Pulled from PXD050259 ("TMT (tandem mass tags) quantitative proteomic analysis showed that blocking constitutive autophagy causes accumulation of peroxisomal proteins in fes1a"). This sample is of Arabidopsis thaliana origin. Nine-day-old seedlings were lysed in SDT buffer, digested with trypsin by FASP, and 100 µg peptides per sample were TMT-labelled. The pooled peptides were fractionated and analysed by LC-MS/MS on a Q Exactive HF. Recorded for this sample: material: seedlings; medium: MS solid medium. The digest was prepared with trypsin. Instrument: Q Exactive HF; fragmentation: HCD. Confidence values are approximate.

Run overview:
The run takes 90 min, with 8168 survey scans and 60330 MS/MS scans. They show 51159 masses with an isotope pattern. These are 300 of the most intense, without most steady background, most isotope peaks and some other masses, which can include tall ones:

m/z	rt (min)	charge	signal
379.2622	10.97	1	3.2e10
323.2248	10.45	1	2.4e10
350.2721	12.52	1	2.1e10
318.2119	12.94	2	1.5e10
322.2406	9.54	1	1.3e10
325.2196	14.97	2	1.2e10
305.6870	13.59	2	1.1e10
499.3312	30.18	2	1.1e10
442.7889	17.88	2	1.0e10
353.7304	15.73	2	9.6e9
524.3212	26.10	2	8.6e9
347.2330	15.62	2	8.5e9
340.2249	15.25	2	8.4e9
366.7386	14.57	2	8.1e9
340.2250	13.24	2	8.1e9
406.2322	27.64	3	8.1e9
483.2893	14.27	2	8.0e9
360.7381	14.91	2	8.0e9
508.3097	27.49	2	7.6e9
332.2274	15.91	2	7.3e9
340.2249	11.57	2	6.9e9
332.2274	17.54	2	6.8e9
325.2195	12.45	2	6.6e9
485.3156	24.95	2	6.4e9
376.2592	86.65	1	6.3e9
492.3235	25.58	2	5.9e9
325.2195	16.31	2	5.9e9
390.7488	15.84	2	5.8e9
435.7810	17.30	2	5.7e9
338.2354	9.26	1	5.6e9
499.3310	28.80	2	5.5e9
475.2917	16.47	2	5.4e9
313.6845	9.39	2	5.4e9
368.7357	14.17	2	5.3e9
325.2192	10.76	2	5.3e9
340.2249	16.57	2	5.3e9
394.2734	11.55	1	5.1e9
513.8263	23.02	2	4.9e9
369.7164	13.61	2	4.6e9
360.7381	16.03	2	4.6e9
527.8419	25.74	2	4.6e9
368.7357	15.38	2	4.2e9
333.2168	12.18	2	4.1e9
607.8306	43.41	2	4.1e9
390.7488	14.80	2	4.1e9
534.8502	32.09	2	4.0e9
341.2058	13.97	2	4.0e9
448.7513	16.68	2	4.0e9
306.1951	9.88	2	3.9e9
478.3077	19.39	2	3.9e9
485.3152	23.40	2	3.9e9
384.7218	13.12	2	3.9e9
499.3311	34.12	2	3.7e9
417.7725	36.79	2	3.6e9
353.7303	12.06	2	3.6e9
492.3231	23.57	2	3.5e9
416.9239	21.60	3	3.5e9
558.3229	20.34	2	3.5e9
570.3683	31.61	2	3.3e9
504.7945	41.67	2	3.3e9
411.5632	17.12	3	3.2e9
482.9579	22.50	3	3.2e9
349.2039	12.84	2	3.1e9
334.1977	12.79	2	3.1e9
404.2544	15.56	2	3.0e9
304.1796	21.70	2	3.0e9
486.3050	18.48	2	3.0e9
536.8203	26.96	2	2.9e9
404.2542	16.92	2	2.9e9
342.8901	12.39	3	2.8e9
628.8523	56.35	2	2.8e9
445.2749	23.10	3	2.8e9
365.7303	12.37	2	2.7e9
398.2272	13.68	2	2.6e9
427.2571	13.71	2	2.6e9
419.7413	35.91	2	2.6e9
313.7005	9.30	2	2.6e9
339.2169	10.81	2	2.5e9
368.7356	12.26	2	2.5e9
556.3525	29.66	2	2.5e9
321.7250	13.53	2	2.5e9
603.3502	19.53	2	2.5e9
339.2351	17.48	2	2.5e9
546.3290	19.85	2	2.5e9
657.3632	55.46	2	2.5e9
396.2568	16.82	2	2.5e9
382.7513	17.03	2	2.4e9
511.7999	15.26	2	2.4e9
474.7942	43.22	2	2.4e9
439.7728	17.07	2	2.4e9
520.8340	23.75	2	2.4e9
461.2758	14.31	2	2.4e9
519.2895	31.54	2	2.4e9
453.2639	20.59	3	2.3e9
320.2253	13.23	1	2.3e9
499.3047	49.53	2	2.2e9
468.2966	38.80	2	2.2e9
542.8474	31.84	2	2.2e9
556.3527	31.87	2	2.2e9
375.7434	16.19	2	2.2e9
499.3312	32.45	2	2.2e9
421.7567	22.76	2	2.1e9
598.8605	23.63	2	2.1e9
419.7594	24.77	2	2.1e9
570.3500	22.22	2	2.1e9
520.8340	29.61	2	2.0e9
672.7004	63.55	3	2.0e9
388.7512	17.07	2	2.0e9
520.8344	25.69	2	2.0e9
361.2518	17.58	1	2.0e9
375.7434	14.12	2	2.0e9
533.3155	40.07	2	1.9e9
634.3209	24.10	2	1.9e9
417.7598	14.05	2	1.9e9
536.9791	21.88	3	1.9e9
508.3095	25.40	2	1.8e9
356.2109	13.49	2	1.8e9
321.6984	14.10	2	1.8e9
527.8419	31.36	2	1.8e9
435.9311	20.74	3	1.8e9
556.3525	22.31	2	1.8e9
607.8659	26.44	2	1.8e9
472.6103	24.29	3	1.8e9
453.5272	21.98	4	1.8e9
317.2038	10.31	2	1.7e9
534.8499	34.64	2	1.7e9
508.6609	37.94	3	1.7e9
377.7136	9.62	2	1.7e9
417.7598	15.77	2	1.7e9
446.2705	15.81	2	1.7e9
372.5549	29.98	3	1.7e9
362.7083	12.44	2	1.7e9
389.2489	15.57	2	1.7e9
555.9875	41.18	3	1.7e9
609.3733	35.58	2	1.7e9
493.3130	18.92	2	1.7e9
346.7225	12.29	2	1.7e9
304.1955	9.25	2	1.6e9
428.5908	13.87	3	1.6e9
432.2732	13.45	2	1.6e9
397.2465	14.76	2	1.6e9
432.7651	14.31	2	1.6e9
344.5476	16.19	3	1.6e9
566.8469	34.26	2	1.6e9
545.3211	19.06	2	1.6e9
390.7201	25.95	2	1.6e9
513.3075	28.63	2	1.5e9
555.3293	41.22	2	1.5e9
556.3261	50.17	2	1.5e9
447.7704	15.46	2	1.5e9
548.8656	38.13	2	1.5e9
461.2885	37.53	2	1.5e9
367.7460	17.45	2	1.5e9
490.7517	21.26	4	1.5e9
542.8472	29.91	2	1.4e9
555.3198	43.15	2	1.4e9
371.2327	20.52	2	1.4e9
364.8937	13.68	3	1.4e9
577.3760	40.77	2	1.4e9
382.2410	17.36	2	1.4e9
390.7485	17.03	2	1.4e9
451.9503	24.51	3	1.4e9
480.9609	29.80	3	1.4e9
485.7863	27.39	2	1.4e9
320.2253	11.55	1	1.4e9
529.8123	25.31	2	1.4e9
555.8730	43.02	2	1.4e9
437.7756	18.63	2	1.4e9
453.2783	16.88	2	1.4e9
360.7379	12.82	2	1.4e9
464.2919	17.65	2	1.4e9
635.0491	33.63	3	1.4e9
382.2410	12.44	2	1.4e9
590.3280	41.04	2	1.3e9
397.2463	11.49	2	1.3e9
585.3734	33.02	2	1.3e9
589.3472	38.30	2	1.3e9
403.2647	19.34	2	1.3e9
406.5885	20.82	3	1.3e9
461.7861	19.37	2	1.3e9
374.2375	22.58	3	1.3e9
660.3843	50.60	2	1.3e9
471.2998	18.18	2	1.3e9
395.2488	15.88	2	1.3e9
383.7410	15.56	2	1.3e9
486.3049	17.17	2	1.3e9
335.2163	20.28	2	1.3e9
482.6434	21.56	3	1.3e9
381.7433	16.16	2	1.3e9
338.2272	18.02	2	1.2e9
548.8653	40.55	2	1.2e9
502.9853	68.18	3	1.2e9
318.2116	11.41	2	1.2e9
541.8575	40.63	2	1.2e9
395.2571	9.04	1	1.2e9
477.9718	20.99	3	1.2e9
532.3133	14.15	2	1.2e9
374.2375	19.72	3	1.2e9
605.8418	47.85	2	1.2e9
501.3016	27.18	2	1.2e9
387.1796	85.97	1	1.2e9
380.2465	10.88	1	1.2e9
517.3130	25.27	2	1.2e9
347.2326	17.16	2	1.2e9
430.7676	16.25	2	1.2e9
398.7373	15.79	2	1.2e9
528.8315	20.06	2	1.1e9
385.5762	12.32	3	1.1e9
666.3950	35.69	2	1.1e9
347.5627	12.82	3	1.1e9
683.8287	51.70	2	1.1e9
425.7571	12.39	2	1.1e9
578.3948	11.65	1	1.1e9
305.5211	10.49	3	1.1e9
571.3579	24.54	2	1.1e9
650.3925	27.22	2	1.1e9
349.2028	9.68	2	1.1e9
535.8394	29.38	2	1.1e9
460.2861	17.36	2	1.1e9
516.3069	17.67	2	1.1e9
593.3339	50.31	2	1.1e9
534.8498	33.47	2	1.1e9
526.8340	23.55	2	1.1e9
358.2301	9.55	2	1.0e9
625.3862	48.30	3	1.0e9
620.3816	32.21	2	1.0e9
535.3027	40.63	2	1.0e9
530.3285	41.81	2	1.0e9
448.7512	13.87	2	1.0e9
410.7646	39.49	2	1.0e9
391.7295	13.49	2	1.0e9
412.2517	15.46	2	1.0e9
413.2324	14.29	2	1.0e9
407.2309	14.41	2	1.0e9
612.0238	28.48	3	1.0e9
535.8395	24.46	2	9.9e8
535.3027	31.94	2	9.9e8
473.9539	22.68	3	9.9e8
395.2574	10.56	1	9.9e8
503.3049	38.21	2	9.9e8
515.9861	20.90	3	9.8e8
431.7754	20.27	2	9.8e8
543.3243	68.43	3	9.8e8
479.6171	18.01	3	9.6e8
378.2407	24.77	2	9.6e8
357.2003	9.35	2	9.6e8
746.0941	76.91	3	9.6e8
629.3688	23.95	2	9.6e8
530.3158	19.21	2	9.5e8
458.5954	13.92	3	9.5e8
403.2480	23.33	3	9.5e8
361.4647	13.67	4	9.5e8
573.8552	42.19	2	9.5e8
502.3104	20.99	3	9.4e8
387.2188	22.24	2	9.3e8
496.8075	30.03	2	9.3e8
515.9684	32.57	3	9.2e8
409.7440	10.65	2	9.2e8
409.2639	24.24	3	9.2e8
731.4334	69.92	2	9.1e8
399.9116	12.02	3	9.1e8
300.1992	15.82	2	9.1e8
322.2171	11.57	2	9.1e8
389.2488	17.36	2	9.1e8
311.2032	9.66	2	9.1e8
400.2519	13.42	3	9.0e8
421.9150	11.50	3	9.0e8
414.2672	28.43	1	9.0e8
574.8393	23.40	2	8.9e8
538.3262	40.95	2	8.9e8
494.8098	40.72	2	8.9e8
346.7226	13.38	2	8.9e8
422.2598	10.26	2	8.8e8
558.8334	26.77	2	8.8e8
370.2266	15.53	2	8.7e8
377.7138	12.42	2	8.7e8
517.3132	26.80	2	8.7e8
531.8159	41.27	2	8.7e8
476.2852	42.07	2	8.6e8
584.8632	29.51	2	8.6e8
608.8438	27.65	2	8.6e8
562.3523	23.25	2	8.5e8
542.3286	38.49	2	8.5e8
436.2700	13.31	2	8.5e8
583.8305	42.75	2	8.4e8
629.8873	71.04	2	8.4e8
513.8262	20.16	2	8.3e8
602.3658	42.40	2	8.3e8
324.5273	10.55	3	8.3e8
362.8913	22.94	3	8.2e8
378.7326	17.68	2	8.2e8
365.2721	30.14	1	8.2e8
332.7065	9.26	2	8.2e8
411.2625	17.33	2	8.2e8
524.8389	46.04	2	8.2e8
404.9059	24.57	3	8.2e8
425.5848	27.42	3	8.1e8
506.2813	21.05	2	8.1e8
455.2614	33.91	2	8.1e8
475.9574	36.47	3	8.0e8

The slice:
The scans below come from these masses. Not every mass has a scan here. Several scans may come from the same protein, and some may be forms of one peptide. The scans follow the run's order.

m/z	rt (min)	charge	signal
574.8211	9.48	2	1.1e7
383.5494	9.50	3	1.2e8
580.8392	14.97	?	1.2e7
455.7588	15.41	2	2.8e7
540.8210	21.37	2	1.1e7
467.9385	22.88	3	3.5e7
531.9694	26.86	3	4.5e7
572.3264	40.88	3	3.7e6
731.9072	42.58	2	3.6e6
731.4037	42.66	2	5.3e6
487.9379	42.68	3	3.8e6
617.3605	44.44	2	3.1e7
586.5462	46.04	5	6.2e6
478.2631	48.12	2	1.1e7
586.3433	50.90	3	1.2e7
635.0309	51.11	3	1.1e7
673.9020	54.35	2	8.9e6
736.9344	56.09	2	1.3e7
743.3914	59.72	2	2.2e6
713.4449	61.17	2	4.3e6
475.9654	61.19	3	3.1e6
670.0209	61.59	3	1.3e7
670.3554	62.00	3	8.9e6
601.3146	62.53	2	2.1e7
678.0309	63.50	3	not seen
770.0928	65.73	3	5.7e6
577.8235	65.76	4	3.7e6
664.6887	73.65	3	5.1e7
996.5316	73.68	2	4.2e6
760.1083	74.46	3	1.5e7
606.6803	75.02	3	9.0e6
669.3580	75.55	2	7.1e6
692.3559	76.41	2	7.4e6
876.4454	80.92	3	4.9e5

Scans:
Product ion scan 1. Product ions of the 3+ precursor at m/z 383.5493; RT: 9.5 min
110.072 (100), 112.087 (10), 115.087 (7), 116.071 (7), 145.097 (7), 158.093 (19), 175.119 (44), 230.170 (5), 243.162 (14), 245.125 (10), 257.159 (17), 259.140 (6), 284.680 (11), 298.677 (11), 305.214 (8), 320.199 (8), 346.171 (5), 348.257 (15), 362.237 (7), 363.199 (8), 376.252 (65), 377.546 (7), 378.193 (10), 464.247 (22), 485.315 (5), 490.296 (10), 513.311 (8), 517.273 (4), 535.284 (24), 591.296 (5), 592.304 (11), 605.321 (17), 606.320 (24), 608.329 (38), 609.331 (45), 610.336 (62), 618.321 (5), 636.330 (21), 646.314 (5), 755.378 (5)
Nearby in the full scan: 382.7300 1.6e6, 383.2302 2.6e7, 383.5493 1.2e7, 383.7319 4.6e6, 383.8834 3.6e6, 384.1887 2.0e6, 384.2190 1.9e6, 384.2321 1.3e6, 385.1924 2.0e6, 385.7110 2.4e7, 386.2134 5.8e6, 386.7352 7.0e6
Top candidate: [TMTpro]-AHTATTSR
Posterior probability: 99%
Competing matches: none close
Fragment annotation:
- y1, 175.119
- y3, 363.199
- y4, 464.247
- y5, 535.284
- y6, 636.330
- b1, 376.252
- b2, 513.311
- b2^2, 257.159
- y1-NH3, 158.093
- y2-NH3, 245.125
- y3-NH3, 346.171
- y5-H2O, 517.273
- y5-H2O^2, 259.140
- y6-H2O, 618.321
- y7-H2O, 755.378
- y7-H2O^2, 378.193
- b3-H2O^2, 298.677
- a1, 348.257
- a2, 485.315
- parent-H2O^3, 377.546
- imm(H), 110.072
- imm(R-NH3), 112.087
- intact tag, 305.214

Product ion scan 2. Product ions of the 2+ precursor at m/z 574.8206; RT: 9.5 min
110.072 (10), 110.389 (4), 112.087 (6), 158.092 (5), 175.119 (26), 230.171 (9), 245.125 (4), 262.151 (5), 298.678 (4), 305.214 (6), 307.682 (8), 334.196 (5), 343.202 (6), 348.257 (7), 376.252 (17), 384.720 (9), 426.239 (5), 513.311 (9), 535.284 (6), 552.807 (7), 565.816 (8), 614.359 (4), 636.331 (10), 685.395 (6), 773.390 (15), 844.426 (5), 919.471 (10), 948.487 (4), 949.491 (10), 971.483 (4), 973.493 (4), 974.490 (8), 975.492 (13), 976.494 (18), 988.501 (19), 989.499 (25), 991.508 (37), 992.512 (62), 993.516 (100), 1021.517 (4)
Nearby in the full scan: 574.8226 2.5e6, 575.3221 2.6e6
The same neutral mass as scan 1, at another charge and at about the same time. Recurring here: that scan's b1, b2, y1, y5 and y6.
Top candidate: [TMTpro]-AHTATTSR
Posterior probability: 99%
Competing matches: none close
Fragment annotation:
- y1, 175.119
- y2, 262.151
- y5, 535.284
- y6, 636.331
- y7, 773.390
- b1, 376.252
- b2, 513.311
- b3, 614.359
- b4, 685.395
- b4^2, 343.202
- y1-NH3, 158.092
- y2-NH3, 245.125
- b4-H2O^2, 334.196
- b5-H2O^2, 384.720
- a1, 348.257
- parent-H2O^2, 565.816
- imm(H), 110.072
- imm(R-NH3), 112.087
- intact tag, 305.214

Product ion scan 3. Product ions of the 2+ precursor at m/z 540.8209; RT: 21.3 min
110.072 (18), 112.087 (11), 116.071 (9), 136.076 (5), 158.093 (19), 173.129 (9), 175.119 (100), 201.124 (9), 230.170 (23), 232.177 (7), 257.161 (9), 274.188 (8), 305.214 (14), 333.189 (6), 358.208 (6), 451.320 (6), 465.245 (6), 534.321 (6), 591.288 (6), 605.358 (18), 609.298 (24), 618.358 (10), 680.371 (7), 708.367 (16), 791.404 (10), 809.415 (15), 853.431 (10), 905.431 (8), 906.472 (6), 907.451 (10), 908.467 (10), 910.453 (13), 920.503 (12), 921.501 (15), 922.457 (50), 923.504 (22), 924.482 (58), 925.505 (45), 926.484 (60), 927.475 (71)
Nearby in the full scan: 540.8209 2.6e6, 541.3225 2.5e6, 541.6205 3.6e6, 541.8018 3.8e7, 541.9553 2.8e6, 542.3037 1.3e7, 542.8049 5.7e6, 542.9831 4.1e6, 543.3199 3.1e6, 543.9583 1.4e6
Top candidate: [TMTpro]-ATGAISTR
Posterior probability: 90%
Competing matches: none close
Fragment annotation:
- y1, 175.119
- b3, 534.321
- b4, 605.358
- y1-NH3, 158.093
- imm(R-NH3), 112.087
- intact tag, 305.214
Further peaks fit a co-eluting peptide: [TMTpro]-C[Carbamidomethyl]GSVTVR (2+, m/z 541.80): y2 274.188, b3 609.298, y6 618.358, b4 708.367, b5 809.415

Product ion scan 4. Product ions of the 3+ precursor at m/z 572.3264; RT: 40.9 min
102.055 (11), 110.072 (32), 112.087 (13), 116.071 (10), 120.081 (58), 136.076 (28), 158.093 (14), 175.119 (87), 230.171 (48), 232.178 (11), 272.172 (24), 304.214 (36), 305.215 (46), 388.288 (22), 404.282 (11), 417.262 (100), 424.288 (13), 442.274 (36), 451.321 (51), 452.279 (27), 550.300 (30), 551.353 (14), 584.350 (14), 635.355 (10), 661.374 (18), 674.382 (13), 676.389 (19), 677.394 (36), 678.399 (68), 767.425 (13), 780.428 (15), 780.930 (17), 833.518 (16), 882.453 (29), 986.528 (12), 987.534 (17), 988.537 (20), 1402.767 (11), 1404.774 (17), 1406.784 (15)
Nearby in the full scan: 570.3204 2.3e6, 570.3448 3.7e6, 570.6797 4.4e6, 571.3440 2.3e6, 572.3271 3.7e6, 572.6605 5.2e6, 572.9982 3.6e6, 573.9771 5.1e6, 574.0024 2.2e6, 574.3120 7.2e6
Top candidate: [TMTpro]-FVTDDPEK[TMTpro]R
Posterior probability: 99%
Competing matches: none close
Fragment annotation:
- y1, 175.119
- y2^2, 304.214
- y4, 833.518
- y4^2, 417.262
- b1, 452.279
- b2, 551.353
- b4, 767.425
- b5, 882.453
- y1-NH3, 158.093
- a1, 424.288
- imm(E), 102.055
- imm(R-NH3), 112.087
- imm(F), 120.081
- intact tag, 305.215

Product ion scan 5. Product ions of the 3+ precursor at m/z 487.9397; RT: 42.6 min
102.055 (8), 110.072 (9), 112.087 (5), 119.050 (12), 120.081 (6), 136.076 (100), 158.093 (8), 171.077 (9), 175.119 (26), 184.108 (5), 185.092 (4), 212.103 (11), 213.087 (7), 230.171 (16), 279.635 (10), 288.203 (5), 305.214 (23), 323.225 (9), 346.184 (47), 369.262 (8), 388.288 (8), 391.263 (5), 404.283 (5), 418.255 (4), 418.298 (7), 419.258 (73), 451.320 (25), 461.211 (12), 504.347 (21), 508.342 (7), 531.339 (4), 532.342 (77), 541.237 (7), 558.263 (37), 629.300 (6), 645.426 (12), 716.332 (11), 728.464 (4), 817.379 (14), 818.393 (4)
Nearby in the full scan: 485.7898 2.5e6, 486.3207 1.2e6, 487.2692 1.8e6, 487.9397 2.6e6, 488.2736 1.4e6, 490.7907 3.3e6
Top candidate: [TMTpro]-NILTSAPDGNR
Posterior probability: 99%
Competing matches: none close
Fragment annotation:
- y1, 175.119
- y3, 346.184
- y4, 461.211
- y5, 558.263
- y5^2, 279.635
- y6, 629.300
- y7, 716.332
- y8, 817.379
- b1, 419.258
- b2, 532.342
- b3, 645.426
- y1-NH3, 158.093
- y5-NH3, 541.237
- b4-H2O, 728.464
- a1, 391.263
- a2, 504.347
- internal-PD-CO, 185.092
- internal-PD, 213.087
- imm(R-NH3), 112.087
- intact tag, 305.214

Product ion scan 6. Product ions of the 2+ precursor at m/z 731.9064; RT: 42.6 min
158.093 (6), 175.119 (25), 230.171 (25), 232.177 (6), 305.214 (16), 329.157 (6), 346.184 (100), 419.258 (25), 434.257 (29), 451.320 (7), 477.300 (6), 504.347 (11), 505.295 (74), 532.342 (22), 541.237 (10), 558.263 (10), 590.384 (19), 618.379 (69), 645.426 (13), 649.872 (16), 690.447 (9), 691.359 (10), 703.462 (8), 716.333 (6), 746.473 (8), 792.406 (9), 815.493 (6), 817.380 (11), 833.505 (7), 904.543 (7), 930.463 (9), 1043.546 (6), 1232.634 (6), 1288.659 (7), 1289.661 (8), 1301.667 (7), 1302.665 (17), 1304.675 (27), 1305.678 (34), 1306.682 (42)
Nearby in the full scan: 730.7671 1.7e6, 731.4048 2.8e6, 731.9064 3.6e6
Top candidate: [TMTpro]-NILTSAPDGNR with an M+1 precursor
Posterior probability: 99%
Competing matches: none close
Fragment annotation:
- y1, 175.119
- y3, 346.184
- y5, 558.263
- y7, 716.333
- y8, 817.380
- y9, 930.463
- y10, 1043.546
- b1, 419.258
- b2, 532.342
- b3, 645.426
- b4, 746.473
- b5, 833.505
- b6, 904.543
- y1-NH3, 158.093
- y3-NH3, 329.157
- y5-NH3, 541.237
- b5-H2O, 815.493
- a2, 504.347
- intact tag, 305.214

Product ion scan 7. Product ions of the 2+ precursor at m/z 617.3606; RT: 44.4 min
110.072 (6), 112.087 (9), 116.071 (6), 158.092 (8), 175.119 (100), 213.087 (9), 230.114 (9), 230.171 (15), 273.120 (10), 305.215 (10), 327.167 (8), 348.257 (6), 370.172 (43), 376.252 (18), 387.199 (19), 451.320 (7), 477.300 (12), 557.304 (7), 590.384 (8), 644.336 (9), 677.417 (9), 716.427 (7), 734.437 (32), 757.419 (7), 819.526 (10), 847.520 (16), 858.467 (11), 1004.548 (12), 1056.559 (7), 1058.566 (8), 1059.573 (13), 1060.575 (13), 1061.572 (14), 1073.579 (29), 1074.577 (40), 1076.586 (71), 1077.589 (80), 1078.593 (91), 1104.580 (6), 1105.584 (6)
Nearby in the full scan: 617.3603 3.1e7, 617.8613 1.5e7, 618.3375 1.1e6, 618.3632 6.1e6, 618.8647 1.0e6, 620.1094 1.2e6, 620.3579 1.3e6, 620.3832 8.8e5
Top candidate: [TMTpro]-ATLSGLPDR
Posterior probability: 99%
Competing matches: none close
Fragment annotation:
- y1, 175.119
- y3, 387.199
- y5, 557.304
- y6, 644.336
- y7, 757.419
- y8, 858.467
- b1, 376.252
- b2, 477.300
- b3, 590.384
- b4, 677.417
- b5, 734.437
- b6, 847.520
- y1-NH3, 158.092
- y2-NH3, 273.120
- y3-NH3, 370.172
- b5-H2O, 716.427
- a1, 348.257
- a6, 819.526
- internal-PD, 213.087
- imm(R-NH3), 112.087
- intact tag, 305.215

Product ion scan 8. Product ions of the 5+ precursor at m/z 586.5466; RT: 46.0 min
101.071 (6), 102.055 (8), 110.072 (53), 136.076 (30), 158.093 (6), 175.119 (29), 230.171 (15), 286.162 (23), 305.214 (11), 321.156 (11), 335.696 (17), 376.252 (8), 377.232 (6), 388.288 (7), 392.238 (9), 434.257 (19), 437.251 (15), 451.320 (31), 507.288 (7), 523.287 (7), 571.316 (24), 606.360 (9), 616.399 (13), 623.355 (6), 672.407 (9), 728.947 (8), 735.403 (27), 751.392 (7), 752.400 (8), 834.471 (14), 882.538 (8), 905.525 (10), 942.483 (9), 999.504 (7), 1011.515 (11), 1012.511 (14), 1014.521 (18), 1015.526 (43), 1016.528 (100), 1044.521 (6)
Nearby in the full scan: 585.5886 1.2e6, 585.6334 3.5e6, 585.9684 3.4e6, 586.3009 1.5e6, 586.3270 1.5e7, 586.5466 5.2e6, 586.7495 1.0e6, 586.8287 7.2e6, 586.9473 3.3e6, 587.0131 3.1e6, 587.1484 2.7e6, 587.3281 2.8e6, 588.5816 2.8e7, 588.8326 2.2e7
Top candidate: [TMTpro]-EHVLVPEHQVLTTEEK[TMTpro]K[TMTpro]
Posterior probability: 99%
Competing matches: none close
Fragment annotation:
- y1, 451.320
- y6^2, 672.407
- y7^2, 728.947
- b1, 434.257
- b2, 571.316
- b2^2, 286.162
- b3^2, 335.696
- b4^2, 392.238
- b5, 882.538
- b8^2, 623.355
- imm(Q), 101.071
- imm(E), 102.055
- imm(H), 110.072
- intact tag, 305.214

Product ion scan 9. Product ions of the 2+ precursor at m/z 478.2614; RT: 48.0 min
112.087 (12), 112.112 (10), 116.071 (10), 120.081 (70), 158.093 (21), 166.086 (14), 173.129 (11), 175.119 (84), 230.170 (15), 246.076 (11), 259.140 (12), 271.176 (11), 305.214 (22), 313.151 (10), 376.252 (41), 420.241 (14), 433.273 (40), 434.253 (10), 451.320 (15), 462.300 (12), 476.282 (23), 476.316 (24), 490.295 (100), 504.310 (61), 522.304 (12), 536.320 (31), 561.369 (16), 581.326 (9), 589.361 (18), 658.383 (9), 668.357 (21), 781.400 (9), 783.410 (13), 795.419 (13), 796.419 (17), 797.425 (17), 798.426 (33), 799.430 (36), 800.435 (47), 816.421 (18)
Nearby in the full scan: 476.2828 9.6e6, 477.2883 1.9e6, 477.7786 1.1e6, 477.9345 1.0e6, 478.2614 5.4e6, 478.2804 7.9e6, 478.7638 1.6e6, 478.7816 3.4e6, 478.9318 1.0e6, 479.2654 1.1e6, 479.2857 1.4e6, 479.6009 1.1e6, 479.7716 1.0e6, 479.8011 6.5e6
Top candidate: unassigned

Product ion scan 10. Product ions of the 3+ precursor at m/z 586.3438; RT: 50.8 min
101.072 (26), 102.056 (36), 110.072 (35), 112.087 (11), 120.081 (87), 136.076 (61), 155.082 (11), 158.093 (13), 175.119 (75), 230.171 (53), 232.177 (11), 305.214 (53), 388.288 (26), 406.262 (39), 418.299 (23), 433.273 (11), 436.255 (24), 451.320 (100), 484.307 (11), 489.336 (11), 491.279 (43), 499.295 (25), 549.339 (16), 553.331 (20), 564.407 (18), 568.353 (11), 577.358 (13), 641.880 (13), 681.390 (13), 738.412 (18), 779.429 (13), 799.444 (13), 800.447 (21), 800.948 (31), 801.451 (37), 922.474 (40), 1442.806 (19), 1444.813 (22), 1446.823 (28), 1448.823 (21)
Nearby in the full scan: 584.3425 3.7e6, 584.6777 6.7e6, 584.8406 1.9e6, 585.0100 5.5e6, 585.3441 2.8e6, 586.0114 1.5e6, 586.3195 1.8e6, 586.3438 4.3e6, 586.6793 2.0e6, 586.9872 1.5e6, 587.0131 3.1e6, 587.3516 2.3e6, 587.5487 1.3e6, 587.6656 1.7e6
Top candidate: [TMTpro]-MLTEEELK[TMTpro]R
Posterior probability: 90%
Competing matches: none close
Fragment annotation:
- y1, 175.119
- b1, 436.255
- b2, 549.339
- b4, 779.429
- y1-NH3, 158.093
- imm(E), 102.056
- imm(R-NH3), 112.087
- intact tag, 305.214

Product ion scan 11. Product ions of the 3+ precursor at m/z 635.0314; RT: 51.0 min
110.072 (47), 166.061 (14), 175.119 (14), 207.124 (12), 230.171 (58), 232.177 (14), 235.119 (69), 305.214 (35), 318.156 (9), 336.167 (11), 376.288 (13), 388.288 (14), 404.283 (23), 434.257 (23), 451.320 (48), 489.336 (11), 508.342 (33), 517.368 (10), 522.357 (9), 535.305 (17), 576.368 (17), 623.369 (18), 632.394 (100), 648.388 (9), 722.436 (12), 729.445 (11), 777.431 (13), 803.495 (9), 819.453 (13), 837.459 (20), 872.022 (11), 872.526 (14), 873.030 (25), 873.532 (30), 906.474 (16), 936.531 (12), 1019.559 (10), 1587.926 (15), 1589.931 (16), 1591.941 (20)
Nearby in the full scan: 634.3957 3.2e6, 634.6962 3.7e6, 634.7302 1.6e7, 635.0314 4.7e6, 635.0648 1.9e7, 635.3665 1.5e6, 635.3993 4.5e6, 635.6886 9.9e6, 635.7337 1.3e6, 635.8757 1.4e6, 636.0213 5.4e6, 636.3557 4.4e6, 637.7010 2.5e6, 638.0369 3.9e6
Top candidate: [TMTpro]-VIDPHTVDVDGK[TMTpro]
Posterior probability: 99%
Competing matches: none close
Fragment annotation:
- y1, 451.320
- y2, 508.342
- y3, 623.369
- y4, 722.436
- y5, 837.459
- y6, 936.531
- b1, 404.283
- b2, 517.368
- b3, 632.394
- b4, 729.445
- y5-H2O, 819.453
- a1, 376.288
- internal-PH-CO, 207.124
- internal-PH, 235.119
- internal-PHT-H2O, 318.156
- internal-PHT, 336.167
- imm(H), 110.072
- intact tag, 305.214
Further peaks fit a co-eluting peptide: [TMTpro]-ETIEELK[TMTpro]K[TMTpro] (3+, m/z 634.73): b2 535.305, b3 648.388, b4 777.431, b5 906.474, b6 1019.559

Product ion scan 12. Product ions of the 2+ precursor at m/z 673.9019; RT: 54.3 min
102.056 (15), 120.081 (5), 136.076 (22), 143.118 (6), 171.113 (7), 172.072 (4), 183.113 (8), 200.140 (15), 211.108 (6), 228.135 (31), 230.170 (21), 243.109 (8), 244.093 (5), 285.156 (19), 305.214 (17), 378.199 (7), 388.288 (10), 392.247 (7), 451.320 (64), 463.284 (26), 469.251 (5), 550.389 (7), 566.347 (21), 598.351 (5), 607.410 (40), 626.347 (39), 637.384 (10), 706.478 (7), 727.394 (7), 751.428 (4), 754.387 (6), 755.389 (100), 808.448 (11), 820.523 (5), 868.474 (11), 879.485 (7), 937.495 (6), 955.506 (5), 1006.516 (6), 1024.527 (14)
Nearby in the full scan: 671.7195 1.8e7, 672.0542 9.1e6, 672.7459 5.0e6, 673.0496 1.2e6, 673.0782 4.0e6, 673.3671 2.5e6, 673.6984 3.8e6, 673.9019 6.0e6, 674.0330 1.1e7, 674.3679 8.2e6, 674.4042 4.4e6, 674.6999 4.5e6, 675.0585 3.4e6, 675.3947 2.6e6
Top candidate: NLGLENVGVK[TMTpro]
Posterior probability: 99%
Competing matches: none close
Fragment annotation:
- y1, 451.320
- y2, 550.389
- y3, 607.410
- y4, 706.478
- y5, 820.523
- b2, 228.135
- b3, 285.156
- b2-NH3, 211.108
- a2, 200.140
- imm(E), 102.056
- intact tag, 305.214

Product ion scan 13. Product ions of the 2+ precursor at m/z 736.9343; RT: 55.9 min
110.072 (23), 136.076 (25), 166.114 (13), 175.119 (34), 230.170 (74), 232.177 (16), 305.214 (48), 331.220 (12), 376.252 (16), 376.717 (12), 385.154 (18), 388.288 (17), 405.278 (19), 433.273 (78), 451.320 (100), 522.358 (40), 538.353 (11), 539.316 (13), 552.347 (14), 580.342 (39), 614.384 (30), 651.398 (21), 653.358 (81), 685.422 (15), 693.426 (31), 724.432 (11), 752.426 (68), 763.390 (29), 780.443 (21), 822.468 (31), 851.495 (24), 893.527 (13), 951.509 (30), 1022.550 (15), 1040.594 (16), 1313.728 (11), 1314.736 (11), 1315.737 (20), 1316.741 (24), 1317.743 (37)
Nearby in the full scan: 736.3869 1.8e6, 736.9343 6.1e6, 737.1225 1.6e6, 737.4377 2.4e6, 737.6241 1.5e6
Top candidate: [TMTpro]-QFLEEAK[TMTpro]
Posterior probability: 75%
Competing matches: [TMTpro]-AGFLEEAK[TMTpro] (prob. 15%)
Another sequence also explains some of the peaks.
Fragment annotation, taking the likeliest candidate:
- y1, 451.320
- y2, 522.358
- y3, 651.398
- y4, 780.443
- y5, 893.527
- y6, 1040.594
- b1, 433.273
- b2, 580.342
- b3, 693.426
- b4, 822.468
- b5, 951.509
- b6, 1022.550
- a1, 405.278
- a2, 552.347
- intact tag, 305.214

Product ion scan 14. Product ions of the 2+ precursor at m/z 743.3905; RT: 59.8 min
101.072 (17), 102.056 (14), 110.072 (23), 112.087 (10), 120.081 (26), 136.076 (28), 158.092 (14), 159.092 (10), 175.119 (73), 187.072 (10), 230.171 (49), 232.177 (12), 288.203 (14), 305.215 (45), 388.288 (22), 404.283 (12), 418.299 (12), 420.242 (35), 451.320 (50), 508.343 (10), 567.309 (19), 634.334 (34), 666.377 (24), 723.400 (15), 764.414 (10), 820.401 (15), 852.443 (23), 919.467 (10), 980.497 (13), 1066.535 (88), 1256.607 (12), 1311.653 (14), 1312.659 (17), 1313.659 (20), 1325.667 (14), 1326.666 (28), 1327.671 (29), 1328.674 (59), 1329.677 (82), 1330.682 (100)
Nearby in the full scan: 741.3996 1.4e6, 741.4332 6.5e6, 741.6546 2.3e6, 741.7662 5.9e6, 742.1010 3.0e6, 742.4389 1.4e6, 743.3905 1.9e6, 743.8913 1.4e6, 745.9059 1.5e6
Top candidate: [TMTpro]-DFVGEQMSLR
Posterior probability: 99%
Competing matches: none close
Fragment annotation:
- y1, 175.119
- y2, 288.203
- y5, 634.334
- y7, 820.401
- y8, 919.467
- y9, 1066.535
- b1, 420.242
- b2, 567.309
- b3, 666.377
- b4, 723.400
- b5, 852.443
- b6, 980.497
- b9, 1311.653
- y1-NH3, 158.092
- imm(Q), 101.072
- imm(E), 102.056
- imm(R-NH3), 112.087
- imm(F), 120.081
- intact tag, 305.215
- b9+i, 1312.659
- b9+2i, 1313.659

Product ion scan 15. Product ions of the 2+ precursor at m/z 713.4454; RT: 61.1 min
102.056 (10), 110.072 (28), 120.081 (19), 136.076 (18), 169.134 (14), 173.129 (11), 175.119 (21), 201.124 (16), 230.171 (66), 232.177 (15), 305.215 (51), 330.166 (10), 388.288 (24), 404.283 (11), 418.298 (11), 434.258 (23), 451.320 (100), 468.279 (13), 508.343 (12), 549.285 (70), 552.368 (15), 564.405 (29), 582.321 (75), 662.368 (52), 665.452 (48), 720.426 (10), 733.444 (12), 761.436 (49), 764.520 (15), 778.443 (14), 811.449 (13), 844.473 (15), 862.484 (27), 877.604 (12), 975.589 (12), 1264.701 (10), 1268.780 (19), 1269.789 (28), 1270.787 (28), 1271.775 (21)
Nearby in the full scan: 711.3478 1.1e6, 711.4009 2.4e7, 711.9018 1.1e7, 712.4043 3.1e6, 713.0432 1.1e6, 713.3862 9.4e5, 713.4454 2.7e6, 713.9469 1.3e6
Top candidate: [TMTpro]-EDLVTLK[TMTpro]
Posterior probability: 99%
Competing matches: none close
Fragment annotation:
- y1, 451.320
- y2, 564.405
- y3, 665.452
- y4, 764.520
- y5, 877.604
- b1, 434.258
- b2, 549.285
- b3, 662.368
- b4, 761.436
- b5, 862.484
- b5-H2O, 844.473
- a4, 733.444
- internal-VT-CO, 173.129
- internal-VT, 201.124
- imm(E), 102.056
- intact tag, 305.215

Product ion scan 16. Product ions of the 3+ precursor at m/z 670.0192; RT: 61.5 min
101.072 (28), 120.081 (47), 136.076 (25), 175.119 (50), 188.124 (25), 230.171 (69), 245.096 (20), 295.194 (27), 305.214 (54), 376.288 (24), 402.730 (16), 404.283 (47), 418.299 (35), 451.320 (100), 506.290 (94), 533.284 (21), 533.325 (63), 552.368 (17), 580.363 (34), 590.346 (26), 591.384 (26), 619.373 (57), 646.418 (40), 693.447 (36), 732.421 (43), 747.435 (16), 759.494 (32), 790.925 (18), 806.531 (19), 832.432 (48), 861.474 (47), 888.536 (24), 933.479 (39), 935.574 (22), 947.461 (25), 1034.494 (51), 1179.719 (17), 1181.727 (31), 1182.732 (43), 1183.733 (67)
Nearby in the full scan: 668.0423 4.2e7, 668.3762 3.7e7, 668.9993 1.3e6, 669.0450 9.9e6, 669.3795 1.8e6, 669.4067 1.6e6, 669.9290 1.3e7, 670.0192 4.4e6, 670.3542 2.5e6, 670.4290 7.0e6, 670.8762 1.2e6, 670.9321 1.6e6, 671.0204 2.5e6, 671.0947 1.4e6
Top candidate: [TMTpro]-IAGADVPM[Oxidation]PYAANLER
Posterior probability: 90%
Competing matches: none close
Fragment annotation:
- y1, 175.119
- y8, 933.479
- b1, 418.299
- b5, 732.421
- imm(Y), 136.076
- intact tag, 305.214

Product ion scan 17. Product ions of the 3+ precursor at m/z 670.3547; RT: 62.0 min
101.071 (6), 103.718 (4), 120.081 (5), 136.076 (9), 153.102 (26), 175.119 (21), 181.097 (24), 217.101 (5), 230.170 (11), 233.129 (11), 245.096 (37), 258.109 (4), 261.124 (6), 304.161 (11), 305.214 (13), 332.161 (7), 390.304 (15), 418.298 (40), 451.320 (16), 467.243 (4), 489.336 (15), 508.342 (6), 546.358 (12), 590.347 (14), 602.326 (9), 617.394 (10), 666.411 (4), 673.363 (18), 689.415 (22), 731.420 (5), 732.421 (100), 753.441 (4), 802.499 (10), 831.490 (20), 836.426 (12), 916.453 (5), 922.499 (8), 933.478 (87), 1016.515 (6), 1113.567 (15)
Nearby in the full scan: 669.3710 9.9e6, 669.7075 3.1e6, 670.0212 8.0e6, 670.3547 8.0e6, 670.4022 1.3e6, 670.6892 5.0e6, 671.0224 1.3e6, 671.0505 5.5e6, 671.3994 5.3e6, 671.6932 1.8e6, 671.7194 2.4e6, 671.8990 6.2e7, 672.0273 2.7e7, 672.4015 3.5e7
Top candidate: [TMTpro]-IAGADVPM[Oxidation]PYAANLER with an M+1 precursor
Posterior probability: 99%
Competing matches: none close
Fragment annotation:
- y1, 175.119
- y2, 304.161
- y5, 602.326
- y6, 673.363
- y7, 836.426
- y8, 933.478
- y8^2, 467.243
- b1, 418.298
- b2, 489.336
- b3, 546.358
- b4, 617.394
- b5, 732.421
- b6, 831.490
- y8-NH3, 916.453
- y9-CH4SO, 1016.515
- y10-CH4SO, 1113.567
- a1, 390.304
- internal-PM[Oxidation]-CO, 217.101
- internal-PY-CO, 233.129
- internal-PM[Oxidation], 245.096
- internal-PY, 261.124
- internal-PYA, 332.161
- imm(Y), 136.076
- intact tag, 305.214

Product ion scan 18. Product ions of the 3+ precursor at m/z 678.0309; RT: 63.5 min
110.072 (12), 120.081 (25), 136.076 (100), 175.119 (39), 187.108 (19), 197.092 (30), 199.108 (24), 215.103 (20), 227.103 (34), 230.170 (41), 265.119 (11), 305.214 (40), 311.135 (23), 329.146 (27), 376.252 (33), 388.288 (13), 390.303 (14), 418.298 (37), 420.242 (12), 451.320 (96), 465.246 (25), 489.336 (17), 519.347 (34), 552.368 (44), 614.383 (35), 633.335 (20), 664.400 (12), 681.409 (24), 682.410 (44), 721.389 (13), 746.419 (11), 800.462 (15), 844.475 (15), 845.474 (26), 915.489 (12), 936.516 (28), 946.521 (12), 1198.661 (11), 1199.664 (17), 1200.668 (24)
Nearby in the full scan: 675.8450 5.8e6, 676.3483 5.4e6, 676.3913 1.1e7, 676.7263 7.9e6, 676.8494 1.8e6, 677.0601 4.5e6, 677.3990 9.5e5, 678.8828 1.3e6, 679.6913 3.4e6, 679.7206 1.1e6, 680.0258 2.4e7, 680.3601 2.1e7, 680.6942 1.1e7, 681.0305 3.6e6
Top candidate: [TMTpro]-C[Carbamidomethyl]PALVDSDVNLQVAAR
Posterior probability: 75%
Competing matches: none close
Fragment annotation:
- y1, 175.119
- b1, 465.246
- b3, 633.335
- b4, 746.419
- intact tag, 305.214

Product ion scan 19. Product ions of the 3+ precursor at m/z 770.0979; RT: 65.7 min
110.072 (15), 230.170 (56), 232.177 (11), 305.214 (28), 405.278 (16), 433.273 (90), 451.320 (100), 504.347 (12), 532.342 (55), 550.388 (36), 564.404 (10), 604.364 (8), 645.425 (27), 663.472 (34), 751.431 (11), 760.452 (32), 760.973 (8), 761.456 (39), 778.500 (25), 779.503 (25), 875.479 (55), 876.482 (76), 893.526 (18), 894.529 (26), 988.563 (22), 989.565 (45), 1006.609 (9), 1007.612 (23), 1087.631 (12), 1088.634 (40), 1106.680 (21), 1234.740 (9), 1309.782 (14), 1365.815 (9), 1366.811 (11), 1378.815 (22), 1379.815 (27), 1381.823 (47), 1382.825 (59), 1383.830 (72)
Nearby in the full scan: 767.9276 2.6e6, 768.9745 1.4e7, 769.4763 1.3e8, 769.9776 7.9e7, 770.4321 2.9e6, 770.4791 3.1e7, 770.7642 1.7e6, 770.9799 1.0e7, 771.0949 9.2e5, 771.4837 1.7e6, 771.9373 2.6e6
Top candidate: [TMTpro]-GIEFHTEESPEAIIK[TMTpro]
Posterior probability: 90%
Competing matches: none close
Fragment annotation:
- y1, 451.320
- y2, 564.404
- b3, 604.364
- b4, 751.431
- imm(H), 110.072
- intact tag, 305.214
Further peaks fit a co-eluting peptide: [TMTpro]-QVIDDIVK[TMTpro] (2+, m/z 769.48): b2 532.342, y2 550.388, b3 645.425, y3 663.472, b4 760.452, y4 778.500, b5 875.479, y5 893.526, b6 988.563, y6 1006.609, b7 1087.631

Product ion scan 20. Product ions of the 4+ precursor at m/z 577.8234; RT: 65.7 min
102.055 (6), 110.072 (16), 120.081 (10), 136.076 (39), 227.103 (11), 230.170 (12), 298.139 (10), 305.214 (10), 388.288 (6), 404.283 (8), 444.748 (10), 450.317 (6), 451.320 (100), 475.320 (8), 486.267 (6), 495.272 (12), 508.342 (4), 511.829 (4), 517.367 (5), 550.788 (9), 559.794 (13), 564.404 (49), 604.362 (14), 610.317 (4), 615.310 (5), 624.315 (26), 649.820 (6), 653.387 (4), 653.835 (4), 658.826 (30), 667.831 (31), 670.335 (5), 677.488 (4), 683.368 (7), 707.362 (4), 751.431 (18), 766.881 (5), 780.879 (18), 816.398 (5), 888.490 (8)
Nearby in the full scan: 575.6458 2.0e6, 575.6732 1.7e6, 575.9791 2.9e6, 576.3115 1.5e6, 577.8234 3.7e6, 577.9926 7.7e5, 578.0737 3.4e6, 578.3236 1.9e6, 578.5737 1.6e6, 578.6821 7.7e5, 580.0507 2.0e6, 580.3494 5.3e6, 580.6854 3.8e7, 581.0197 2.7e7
Same neutral mass as scan 19, at another charge and at about the same time. Recurring here: that scan's b3, b4, y1 and y2.
Top candidate: [TMTpro]-GIEFHTEESPEAIIK[TMTpro]
Posterior probability: 99%
Competing matches: none close
Fragment annotation:
- y1, 451.320
- y2, 564.404
- y3, 677.488
- b2, 475.320
- b3, 604.362
- b4, 751.431
- b5, 888.490
- b5^2, 444.748
- b6^2, 495.272
- b7^2, 559.794
- b8^2, 624.315
- b9^2, 667.831
- b11^2, 780.879
- b12^2, 816.398
- b6-H2O^2, 486.267
- b7-H2O^2, 550.788
- b8-H2O^2, 615.310
- b9-H2O^2, 658.826
- internal-PE, 227.103
- internal-PEA, 298.139
- imm(E), 102.055
- imm(H), 110.072
- imm(F), 120.081
- intact tag, 305.214

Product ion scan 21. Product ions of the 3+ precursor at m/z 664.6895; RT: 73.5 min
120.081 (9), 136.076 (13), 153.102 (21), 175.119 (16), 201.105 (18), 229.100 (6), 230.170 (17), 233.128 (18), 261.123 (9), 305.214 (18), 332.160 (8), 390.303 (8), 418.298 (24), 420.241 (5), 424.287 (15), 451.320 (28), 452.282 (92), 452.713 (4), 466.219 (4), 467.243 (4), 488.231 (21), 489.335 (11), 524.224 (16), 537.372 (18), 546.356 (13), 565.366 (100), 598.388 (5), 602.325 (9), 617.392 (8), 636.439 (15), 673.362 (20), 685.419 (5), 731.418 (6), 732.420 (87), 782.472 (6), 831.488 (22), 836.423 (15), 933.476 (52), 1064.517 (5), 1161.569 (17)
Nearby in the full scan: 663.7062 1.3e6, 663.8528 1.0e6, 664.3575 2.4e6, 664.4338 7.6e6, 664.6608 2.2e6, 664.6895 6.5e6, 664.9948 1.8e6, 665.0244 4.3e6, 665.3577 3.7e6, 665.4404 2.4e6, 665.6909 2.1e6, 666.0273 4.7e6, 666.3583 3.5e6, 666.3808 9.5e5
Compared with scan 16, the neutral mass is about 15.99 Da lighter. The peaks in common include that scan's b1, b5, y1 and y8.
Top candidate: [TMTpro]-IAGADVPMPYAANLER
Posterior probability: 99%
Competing matches: none close
Fragment annotation:
- y1, 175.119
- y5, 602.325
- y6, 673.362
- y7, 836.423
- y8, 933.476
- y8^2, 467.243
- y9, 1064.517
- y10, 1161.569
- b1, 418.298
- b2, 489.335
- b3, 546.356
- b4, 617.392
- b5, 732.420
- b6, 831.488
- a1, 390.303
- internal-PM-CO, 201.105
- internal-PM, 229.100
- internal-PY-CO, 233.128
- internal-PY, 261.123
- internal-PYA, 332.160
- imm(Y), 136.076
- intact tag, 305.214

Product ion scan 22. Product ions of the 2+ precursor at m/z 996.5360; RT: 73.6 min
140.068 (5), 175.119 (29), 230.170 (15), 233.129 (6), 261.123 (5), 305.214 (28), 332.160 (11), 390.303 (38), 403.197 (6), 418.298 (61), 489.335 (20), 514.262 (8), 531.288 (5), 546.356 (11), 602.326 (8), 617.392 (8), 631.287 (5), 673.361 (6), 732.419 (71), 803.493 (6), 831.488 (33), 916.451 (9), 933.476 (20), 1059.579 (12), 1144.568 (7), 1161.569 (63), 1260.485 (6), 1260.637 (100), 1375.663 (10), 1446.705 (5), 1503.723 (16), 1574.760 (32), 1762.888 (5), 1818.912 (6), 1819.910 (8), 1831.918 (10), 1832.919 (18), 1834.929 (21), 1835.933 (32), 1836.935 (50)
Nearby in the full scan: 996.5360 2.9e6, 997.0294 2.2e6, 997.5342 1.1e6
Same neutral mass as scan 21, in a different charge state and at about the same time. Shared peaks include scan 21's b4, b5, b6, y1, y5, y6, y8 and y10.
Top candidate: [TMTpro]-IAGADVPMPYAANLER
Posterior probability: 99%
Competing matches: none close
Fragment annotation:
- y1, 175.119
- y4, 531.288
- y5, 602.326
- y6, 673.361
- y8, 933.476
- y10, 1161.569
- y11, 1260.637
- y12, 1375.663
- y13, 1446.705
- y14, 1503.723
- y15, 1574.760
- b1, 418.298
- b2, 489.335
- b3, 546.356
- b4, 617.392
- b5, 732.419
- b6, 831.488
- b8, 1059.579
- y4-NH3, 514.262
- y8-NH3, 916.451
- a1, 390.303
- a6, 803.493
- internal-PY-CO, 233.129
- internal-PY, 261.123
- internal-PYA, 332.160
- internal-PYAA, 403.197
- internal-PMPYAA, 631.287
- intact tag, 305.214

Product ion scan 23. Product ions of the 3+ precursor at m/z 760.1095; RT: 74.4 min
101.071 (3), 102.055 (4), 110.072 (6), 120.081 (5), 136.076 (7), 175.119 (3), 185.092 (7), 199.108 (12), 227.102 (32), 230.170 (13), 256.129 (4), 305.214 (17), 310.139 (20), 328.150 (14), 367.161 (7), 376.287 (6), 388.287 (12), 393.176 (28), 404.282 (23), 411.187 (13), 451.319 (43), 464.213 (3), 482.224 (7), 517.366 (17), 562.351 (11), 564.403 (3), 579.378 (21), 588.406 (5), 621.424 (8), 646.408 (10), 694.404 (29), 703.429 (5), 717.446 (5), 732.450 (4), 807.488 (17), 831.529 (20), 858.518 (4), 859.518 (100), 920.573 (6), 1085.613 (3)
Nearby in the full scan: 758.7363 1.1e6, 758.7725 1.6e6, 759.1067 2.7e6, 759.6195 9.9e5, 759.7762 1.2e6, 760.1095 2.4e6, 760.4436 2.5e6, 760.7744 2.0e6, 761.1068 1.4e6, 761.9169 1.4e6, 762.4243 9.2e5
Top candidate: [TMTpro]-VIEGGVPETTALLDQK[TMTpro]
Posterior probability: 99%
Competing matches: none close
Fragment annotation:
- y1, 451.319
- y2, 579.378
- y3, 694.404
- y4, 807.488
- y5, 920.573
- b1, 404.282
- b2, 517.366
- b3, 646.408
- b4, 703.429
- b6, 859.518
- b8, 1085.613
- y2-NH3, 562.351
- a1, 376.287
- a6, 831.529
- internal-PE-CO, 199.108
- internal-PE, 227.102
- internal-PET-H2O, 310.139
- internal-PET, 328.150
- imm(Q), 101.071
- imm(E), 102.055
- intact tag, 305.214

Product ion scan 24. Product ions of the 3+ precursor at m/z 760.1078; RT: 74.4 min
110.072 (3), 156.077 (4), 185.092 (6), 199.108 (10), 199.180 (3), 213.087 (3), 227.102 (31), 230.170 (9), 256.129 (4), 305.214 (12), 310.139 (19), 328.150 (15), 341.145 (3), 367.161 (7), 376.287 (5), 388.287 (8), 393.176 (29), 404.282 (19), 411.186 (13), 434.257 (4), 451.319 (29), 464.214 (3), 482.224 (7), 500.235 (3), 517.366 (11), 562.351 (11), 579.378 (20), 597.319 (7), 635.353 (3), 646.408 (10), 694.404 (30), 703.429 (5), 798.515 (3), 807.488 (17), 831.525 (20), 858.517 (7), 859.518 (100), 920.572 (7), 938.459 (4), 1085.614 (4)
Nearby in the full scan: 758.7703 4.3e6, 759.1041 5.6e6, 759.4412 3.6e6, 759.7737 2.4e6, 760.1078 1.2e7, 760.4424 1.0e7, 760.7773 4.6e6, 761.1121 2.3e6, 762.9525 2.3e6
Same precursor as scan 23 and at about the same time. The peaks in common include that scan's b4, b6, b8, y1, y2, y3, y4 and y5.
Top candidate: [TMTpro]-VIEGGVPETTALLDQK[TMTpro]
Posterior probability: 99%
Competing matches: none close
Fragment annotation:
- y1, 451.319
- y2, 579.378
- y3, 694.404
- y4, 807.488
- y5, 920.572
- b1, 404.282
- b2, 517.366
- b3, 646.408
- b4, 703.429
- b6, 859.518
- b8, 1085.614
- y2-NH3, 562.351
- a1, 376.287
- a6, 831.525
- internal-PE-CO, 199.108
- internal-PE, 227.102
- internal-PET-H2O, 310.139
- internal-PET, 328.150
- internal-PETTA, 500.235
- intact tag, 305.214

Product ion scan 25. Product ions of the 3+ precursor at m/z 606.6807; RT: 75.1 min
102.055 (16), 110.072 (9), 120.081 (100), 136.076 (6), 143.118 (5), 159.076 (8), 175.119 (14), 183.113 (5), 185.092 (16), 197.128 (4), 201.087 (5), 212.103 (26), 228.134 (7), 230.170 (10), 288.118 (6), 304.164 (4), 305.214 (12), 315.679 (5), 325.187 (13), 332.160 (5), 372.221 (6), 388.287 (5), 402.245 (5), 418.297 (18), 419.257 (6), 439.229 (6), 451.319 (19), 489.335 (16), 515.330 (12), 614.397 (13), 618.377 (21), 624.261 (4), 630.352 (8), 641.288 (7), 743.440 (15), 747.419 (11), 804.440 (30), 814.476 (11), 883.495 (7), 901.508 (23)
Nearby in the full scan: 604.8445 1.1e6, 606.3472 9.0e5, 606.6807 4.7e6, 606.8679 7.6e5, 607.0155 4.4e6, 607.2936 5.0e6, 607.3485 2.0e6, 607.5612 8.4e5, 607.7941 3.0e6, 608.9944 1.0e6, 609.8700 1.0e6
Top candidate: [TMTpro]-LAEEGISAEVINLR
Posterior probability: 99%
Competing matches: none close
Fragment annotation:
- y1, 175.119
- y3, 402.245
- y4, 515.330
- y5, 614.397
- y6, 743.440
- y6^2, 372.221
- y7, 814.476
- y8, 901.508
- b1, 418.297
- b2, 489.335
- b3, 618.377
- b4, 747.419
- b5, 804.440
- y8-H2O, 883.495
- internal-SAE, 288.118
- imm(E), 102.055
- intact tag, 305.214

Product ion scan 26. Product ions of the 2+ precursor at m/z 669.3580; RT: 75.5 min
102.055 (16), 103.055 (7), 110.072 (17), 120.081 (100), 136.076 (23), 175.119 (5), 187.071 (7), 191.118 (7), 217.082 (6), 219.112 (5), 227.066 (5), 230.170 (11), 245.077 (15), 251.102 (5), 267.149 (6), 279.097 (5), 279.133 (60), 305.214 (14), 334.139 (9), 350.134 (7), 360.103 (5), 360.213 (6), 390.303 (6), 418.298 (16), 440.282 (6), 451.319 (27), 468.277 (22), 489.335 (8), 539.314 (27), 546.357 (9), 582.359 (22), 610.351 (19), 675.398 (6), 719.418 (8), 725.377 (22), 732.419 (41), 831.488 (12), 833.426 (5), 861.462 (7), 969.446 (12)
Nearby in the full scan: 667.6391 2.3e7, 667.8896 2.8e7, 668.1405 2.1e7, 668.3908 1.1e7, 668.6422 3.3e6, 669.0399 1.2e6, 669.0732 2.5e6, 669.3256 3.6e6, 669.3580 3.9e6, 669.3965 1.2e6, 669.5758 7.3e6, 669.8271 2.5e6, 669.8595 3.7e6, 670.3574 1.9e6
Relative to scan 21, this peptide measures about 654.35 Da lighter. Shared peaks include that scan's b1, b2, b3, b5 and b6. Moved by the same mass: scan 21's y8 to 279.133 (y2 here).
Top candidate: [TMTpro]-IAGADVPMPY
Posterior probability: 99%
Competing matches: none close
Fragment annotation:
- y2, 279.133
- b1, 418.298
- b2, 489.335
- b3, 546.357
- b5, 732.419
- b6, 831.488
- a1, 390.303
- imm(Y), 136.076
- intact tag, 305.214

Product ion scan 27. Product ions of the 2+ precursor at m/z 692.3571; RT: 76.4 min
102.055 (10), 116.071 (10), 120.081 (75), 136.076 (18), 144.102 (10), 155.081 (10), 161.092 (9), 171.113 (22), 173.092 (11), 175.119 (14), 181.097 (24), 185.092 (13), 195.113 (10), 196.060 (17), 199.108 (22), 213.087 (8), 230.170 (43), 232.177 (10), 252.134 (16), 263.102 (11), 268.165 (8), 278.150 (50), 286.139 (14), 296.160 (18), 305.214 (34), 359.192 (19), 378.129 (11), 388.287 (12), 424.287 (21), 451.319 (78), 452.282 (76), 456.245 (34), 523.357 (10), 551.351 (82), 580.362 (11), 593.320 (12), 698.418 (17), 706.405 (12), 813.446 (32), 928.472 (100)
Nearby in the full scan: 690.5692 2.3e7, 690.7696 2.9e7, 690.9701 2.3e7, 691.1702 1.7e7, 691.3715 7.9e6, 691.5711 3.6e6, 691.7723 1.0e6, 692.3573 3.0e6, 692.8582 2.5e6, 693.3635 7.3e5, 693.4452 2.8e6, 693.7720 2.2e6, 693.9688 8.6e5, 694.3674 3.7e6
Top candidate: [TMTpro]-FVFDDPPTAA
Posterior probability: 99%
Competing matches: none close
Fragment annotation:
- y2, 161.092
- y4, 359.192
- y5, 456.245
- b1, 452.282
- b2, 551.351
- b3, 698.418
- b4, 813.446
- b5, 928.472
- a1, 424.287
- a2, 523.357
- internal-TA-H2O, 155.081
- internal-PT-CO, 171.113
- internal-TA, 173.092
- internal-PT-H2O, 181.097
- internal-DP-CO, 185.092
- internal-PP, 195.113
- internal-PT, 199.108
- internal-DP, 213.087
- internal-FD, 263.102
- internal-PPT-H2O, 278.150
- internal-PPT, 296.160
- internal-FDD, 378.129
- imm(F), 120.081
- intact tag, 305.214

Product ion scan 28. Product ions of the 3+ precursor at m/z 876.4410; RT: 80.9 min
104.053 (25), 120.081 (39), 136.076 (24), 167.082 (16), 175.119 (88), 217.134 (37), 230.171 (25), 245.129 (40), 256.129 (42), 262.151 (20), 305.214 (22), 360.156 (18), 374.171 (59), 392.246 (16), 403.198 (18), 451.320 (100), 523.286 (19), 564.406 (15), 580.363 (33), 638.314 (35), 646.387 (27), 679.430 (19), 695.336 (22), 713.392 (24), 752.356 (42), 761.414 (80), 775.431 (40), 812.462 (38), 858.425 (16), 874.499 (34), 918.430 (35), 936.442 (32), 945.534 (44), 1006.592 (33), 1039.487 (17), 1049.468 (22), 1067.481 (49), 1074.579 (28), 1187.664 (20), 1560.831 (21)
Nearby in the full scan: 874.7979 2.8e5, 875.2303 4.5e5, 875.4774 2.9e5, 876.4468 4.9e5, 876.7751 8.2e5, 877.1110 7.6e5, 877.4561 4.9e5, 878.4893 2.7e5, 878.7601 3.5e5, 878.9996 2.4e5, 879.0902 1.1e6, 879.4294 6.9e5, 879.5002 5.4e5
Top candidate: [TMTpro]-SMN[Deamidated]GGPSMPFELEAVESALISR
Posterior probability: 99%
Competing matches: none close
Fragment annotation:
- y1, 175.119
- y2, 262.151
- y6, 646.387
- y7, 775.431
- y8, 874.499
- y9, 945.534
- y10, 1074.579
- y11, 1187.664
- y14, 1560.831
- b1, 392.246
- b2, 523.286
- b3, 638.314
- b4, 695.336
- b5, 752.356
- b7, 936.442
- b8, 1067.481
- b7-H2O, 918.430
- b8-H2O, 1049.468
- a8, 1039.487
- internal-PF-CO, 217.134
- internal-PF, 245.129
- internal-PFE, 374.171
- imm(M), 104.053
- imm(F), 120.081
- intact tag, 305.214

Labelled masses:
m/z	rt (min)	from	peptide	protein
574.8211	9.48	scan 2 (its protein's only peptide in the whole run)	[TMTpro]-AHTATTSR	At2g30170 (rests on one peptide)
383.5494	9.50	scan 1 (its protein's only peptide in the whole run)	[TMTpro]-AHTATTSR	At2g30170 (rests on one peptide)
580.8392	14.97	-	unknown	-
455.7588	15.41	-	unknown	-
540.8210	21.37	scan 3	[TMTpro]-ATGAISTR	MRS2-11
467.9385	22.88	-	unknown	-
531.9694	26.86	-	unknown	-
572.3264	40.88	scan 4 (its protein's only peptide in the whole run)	[TMTpro]-FVTDDPEK[TMTpro]R	CER1 (rests on one peptide)
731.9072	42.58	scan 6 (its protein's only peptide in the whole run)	[TMTpro]-NILTSAPDGNR with an M+1 precursor	NDC1 (rests on one peptide)
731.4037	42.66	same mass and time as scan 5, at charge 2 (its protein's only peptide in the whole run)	[TMTpro]-NILTSAPDGNR	NDC1 (rests on one peptide)
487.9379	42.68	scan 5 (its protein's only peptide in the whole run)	[TMTpro]-NILTSAPDGNR	NDC1 (rests on one peptide)
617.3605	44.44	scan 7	[TMTpro]-ATLSGLPDR	EMB2360
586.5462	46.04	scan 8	[TMTpro]-EHVLVPEHQVLTTEEK[TMTpro]K[TMTpro]	NRPB5A
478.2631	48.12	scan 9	unknown	-
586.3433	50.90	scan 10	[TMTpro]-MLTEEELK[TMTpro]R	NRPB5A
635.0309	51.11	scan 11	[TMTpro]-VIDPHTVDVDGK[TMTpro]	EMB2360
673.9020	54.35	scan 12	NLGLENVGVK[TMTpro]	EMB2360
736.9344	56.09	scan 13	[TMTpro]-QFLEEAK[TMTpro] (uncertain)	-
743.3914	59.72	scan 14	[TMTpro]-DFVGEQMSLR	EMB2360
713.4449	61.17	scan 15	[TMTpro]-EDLVTLK[TMTpro]	NRPB5A
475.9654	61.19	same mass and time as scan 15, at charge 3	[TMTpro]-EDLVTLK[TMTpro]	NRPB5A
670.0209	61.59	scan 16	[TMTpro]-IAGADVPM[Oxidation]PYAANLER	PDH2
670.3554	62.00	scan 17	[TMTpro]-IAGADVPM[Oxidation]PYAANLER with an M+1 precursor	PDH2
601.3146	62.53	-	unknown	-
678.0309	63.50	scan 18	[TMTpro]-C[Carbamidomethyl]PALVDSDVNLQVAAR (uncertain)	ALDH3I1, if the peptide is right
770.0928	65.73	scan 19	[TMTpro]-GIEFHTEESPEAIIK[TMTpro]	EMB2360
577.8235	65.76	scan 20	[TMTpro]-GIEFHTEESPEAIIK[TMTpro]	EMB2360
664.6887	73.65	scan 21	[TMTpro]-IAGADVPMPYAANLER	PDH2
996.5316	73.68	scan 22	[TMTpro]-IAGADVPMPYAANLER	PDH2
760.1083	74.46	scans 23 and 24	[TMTpro]-VIEGGVPETTALLDQK[TMTpro]	ALDH3I1
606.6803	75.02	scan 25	[TMTpro]-LAEEGISAEVINLR	PDH2
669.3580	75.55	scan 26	[TMTpro]-IAGADVPMPY	PDH2
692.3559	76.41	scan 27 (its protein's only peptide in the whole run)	[TMTpro]-FVFDDPPTAA	AIG2B (rests on one peptide)
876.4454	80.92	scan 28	[TMTpro]-SMN[Deamidated]GGPSMPFELEAVESALISR	MRS2-11

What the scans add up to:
- Scans 3 and 28: 2 peptides of Magnesium transporter MRS2-11, chloroplastic (MRS2-11, Q058N4). These scans cover residues 137-144 and 226-247 of its 459 residues.
- Scans 7, 11, 12, 14, 19 and 20: 5 peptides of Glutathione reductase, chloroplastic (EMB2360, P42770). These scans cover residues 210-221, 305-329, 362-371 and 470-478 of its 565 residues.
- Scans 8, 10 and 15: 3 peptides of DNA-directed RNA polymerases II and IV subunit 5A (NRPB5A, O81098). These scans cover residues 1-9, 51-57 and 136-152 of its 205 residues.
- Scans 16, 17, 21, 22, 25 and 26: 3 peptides of Pyruvate dehydrogenase E1 component subunit beta-1, mitochondrial (PDH2, Q38799). These scans cover residues 259-272 and 327-342 of its 363 residues.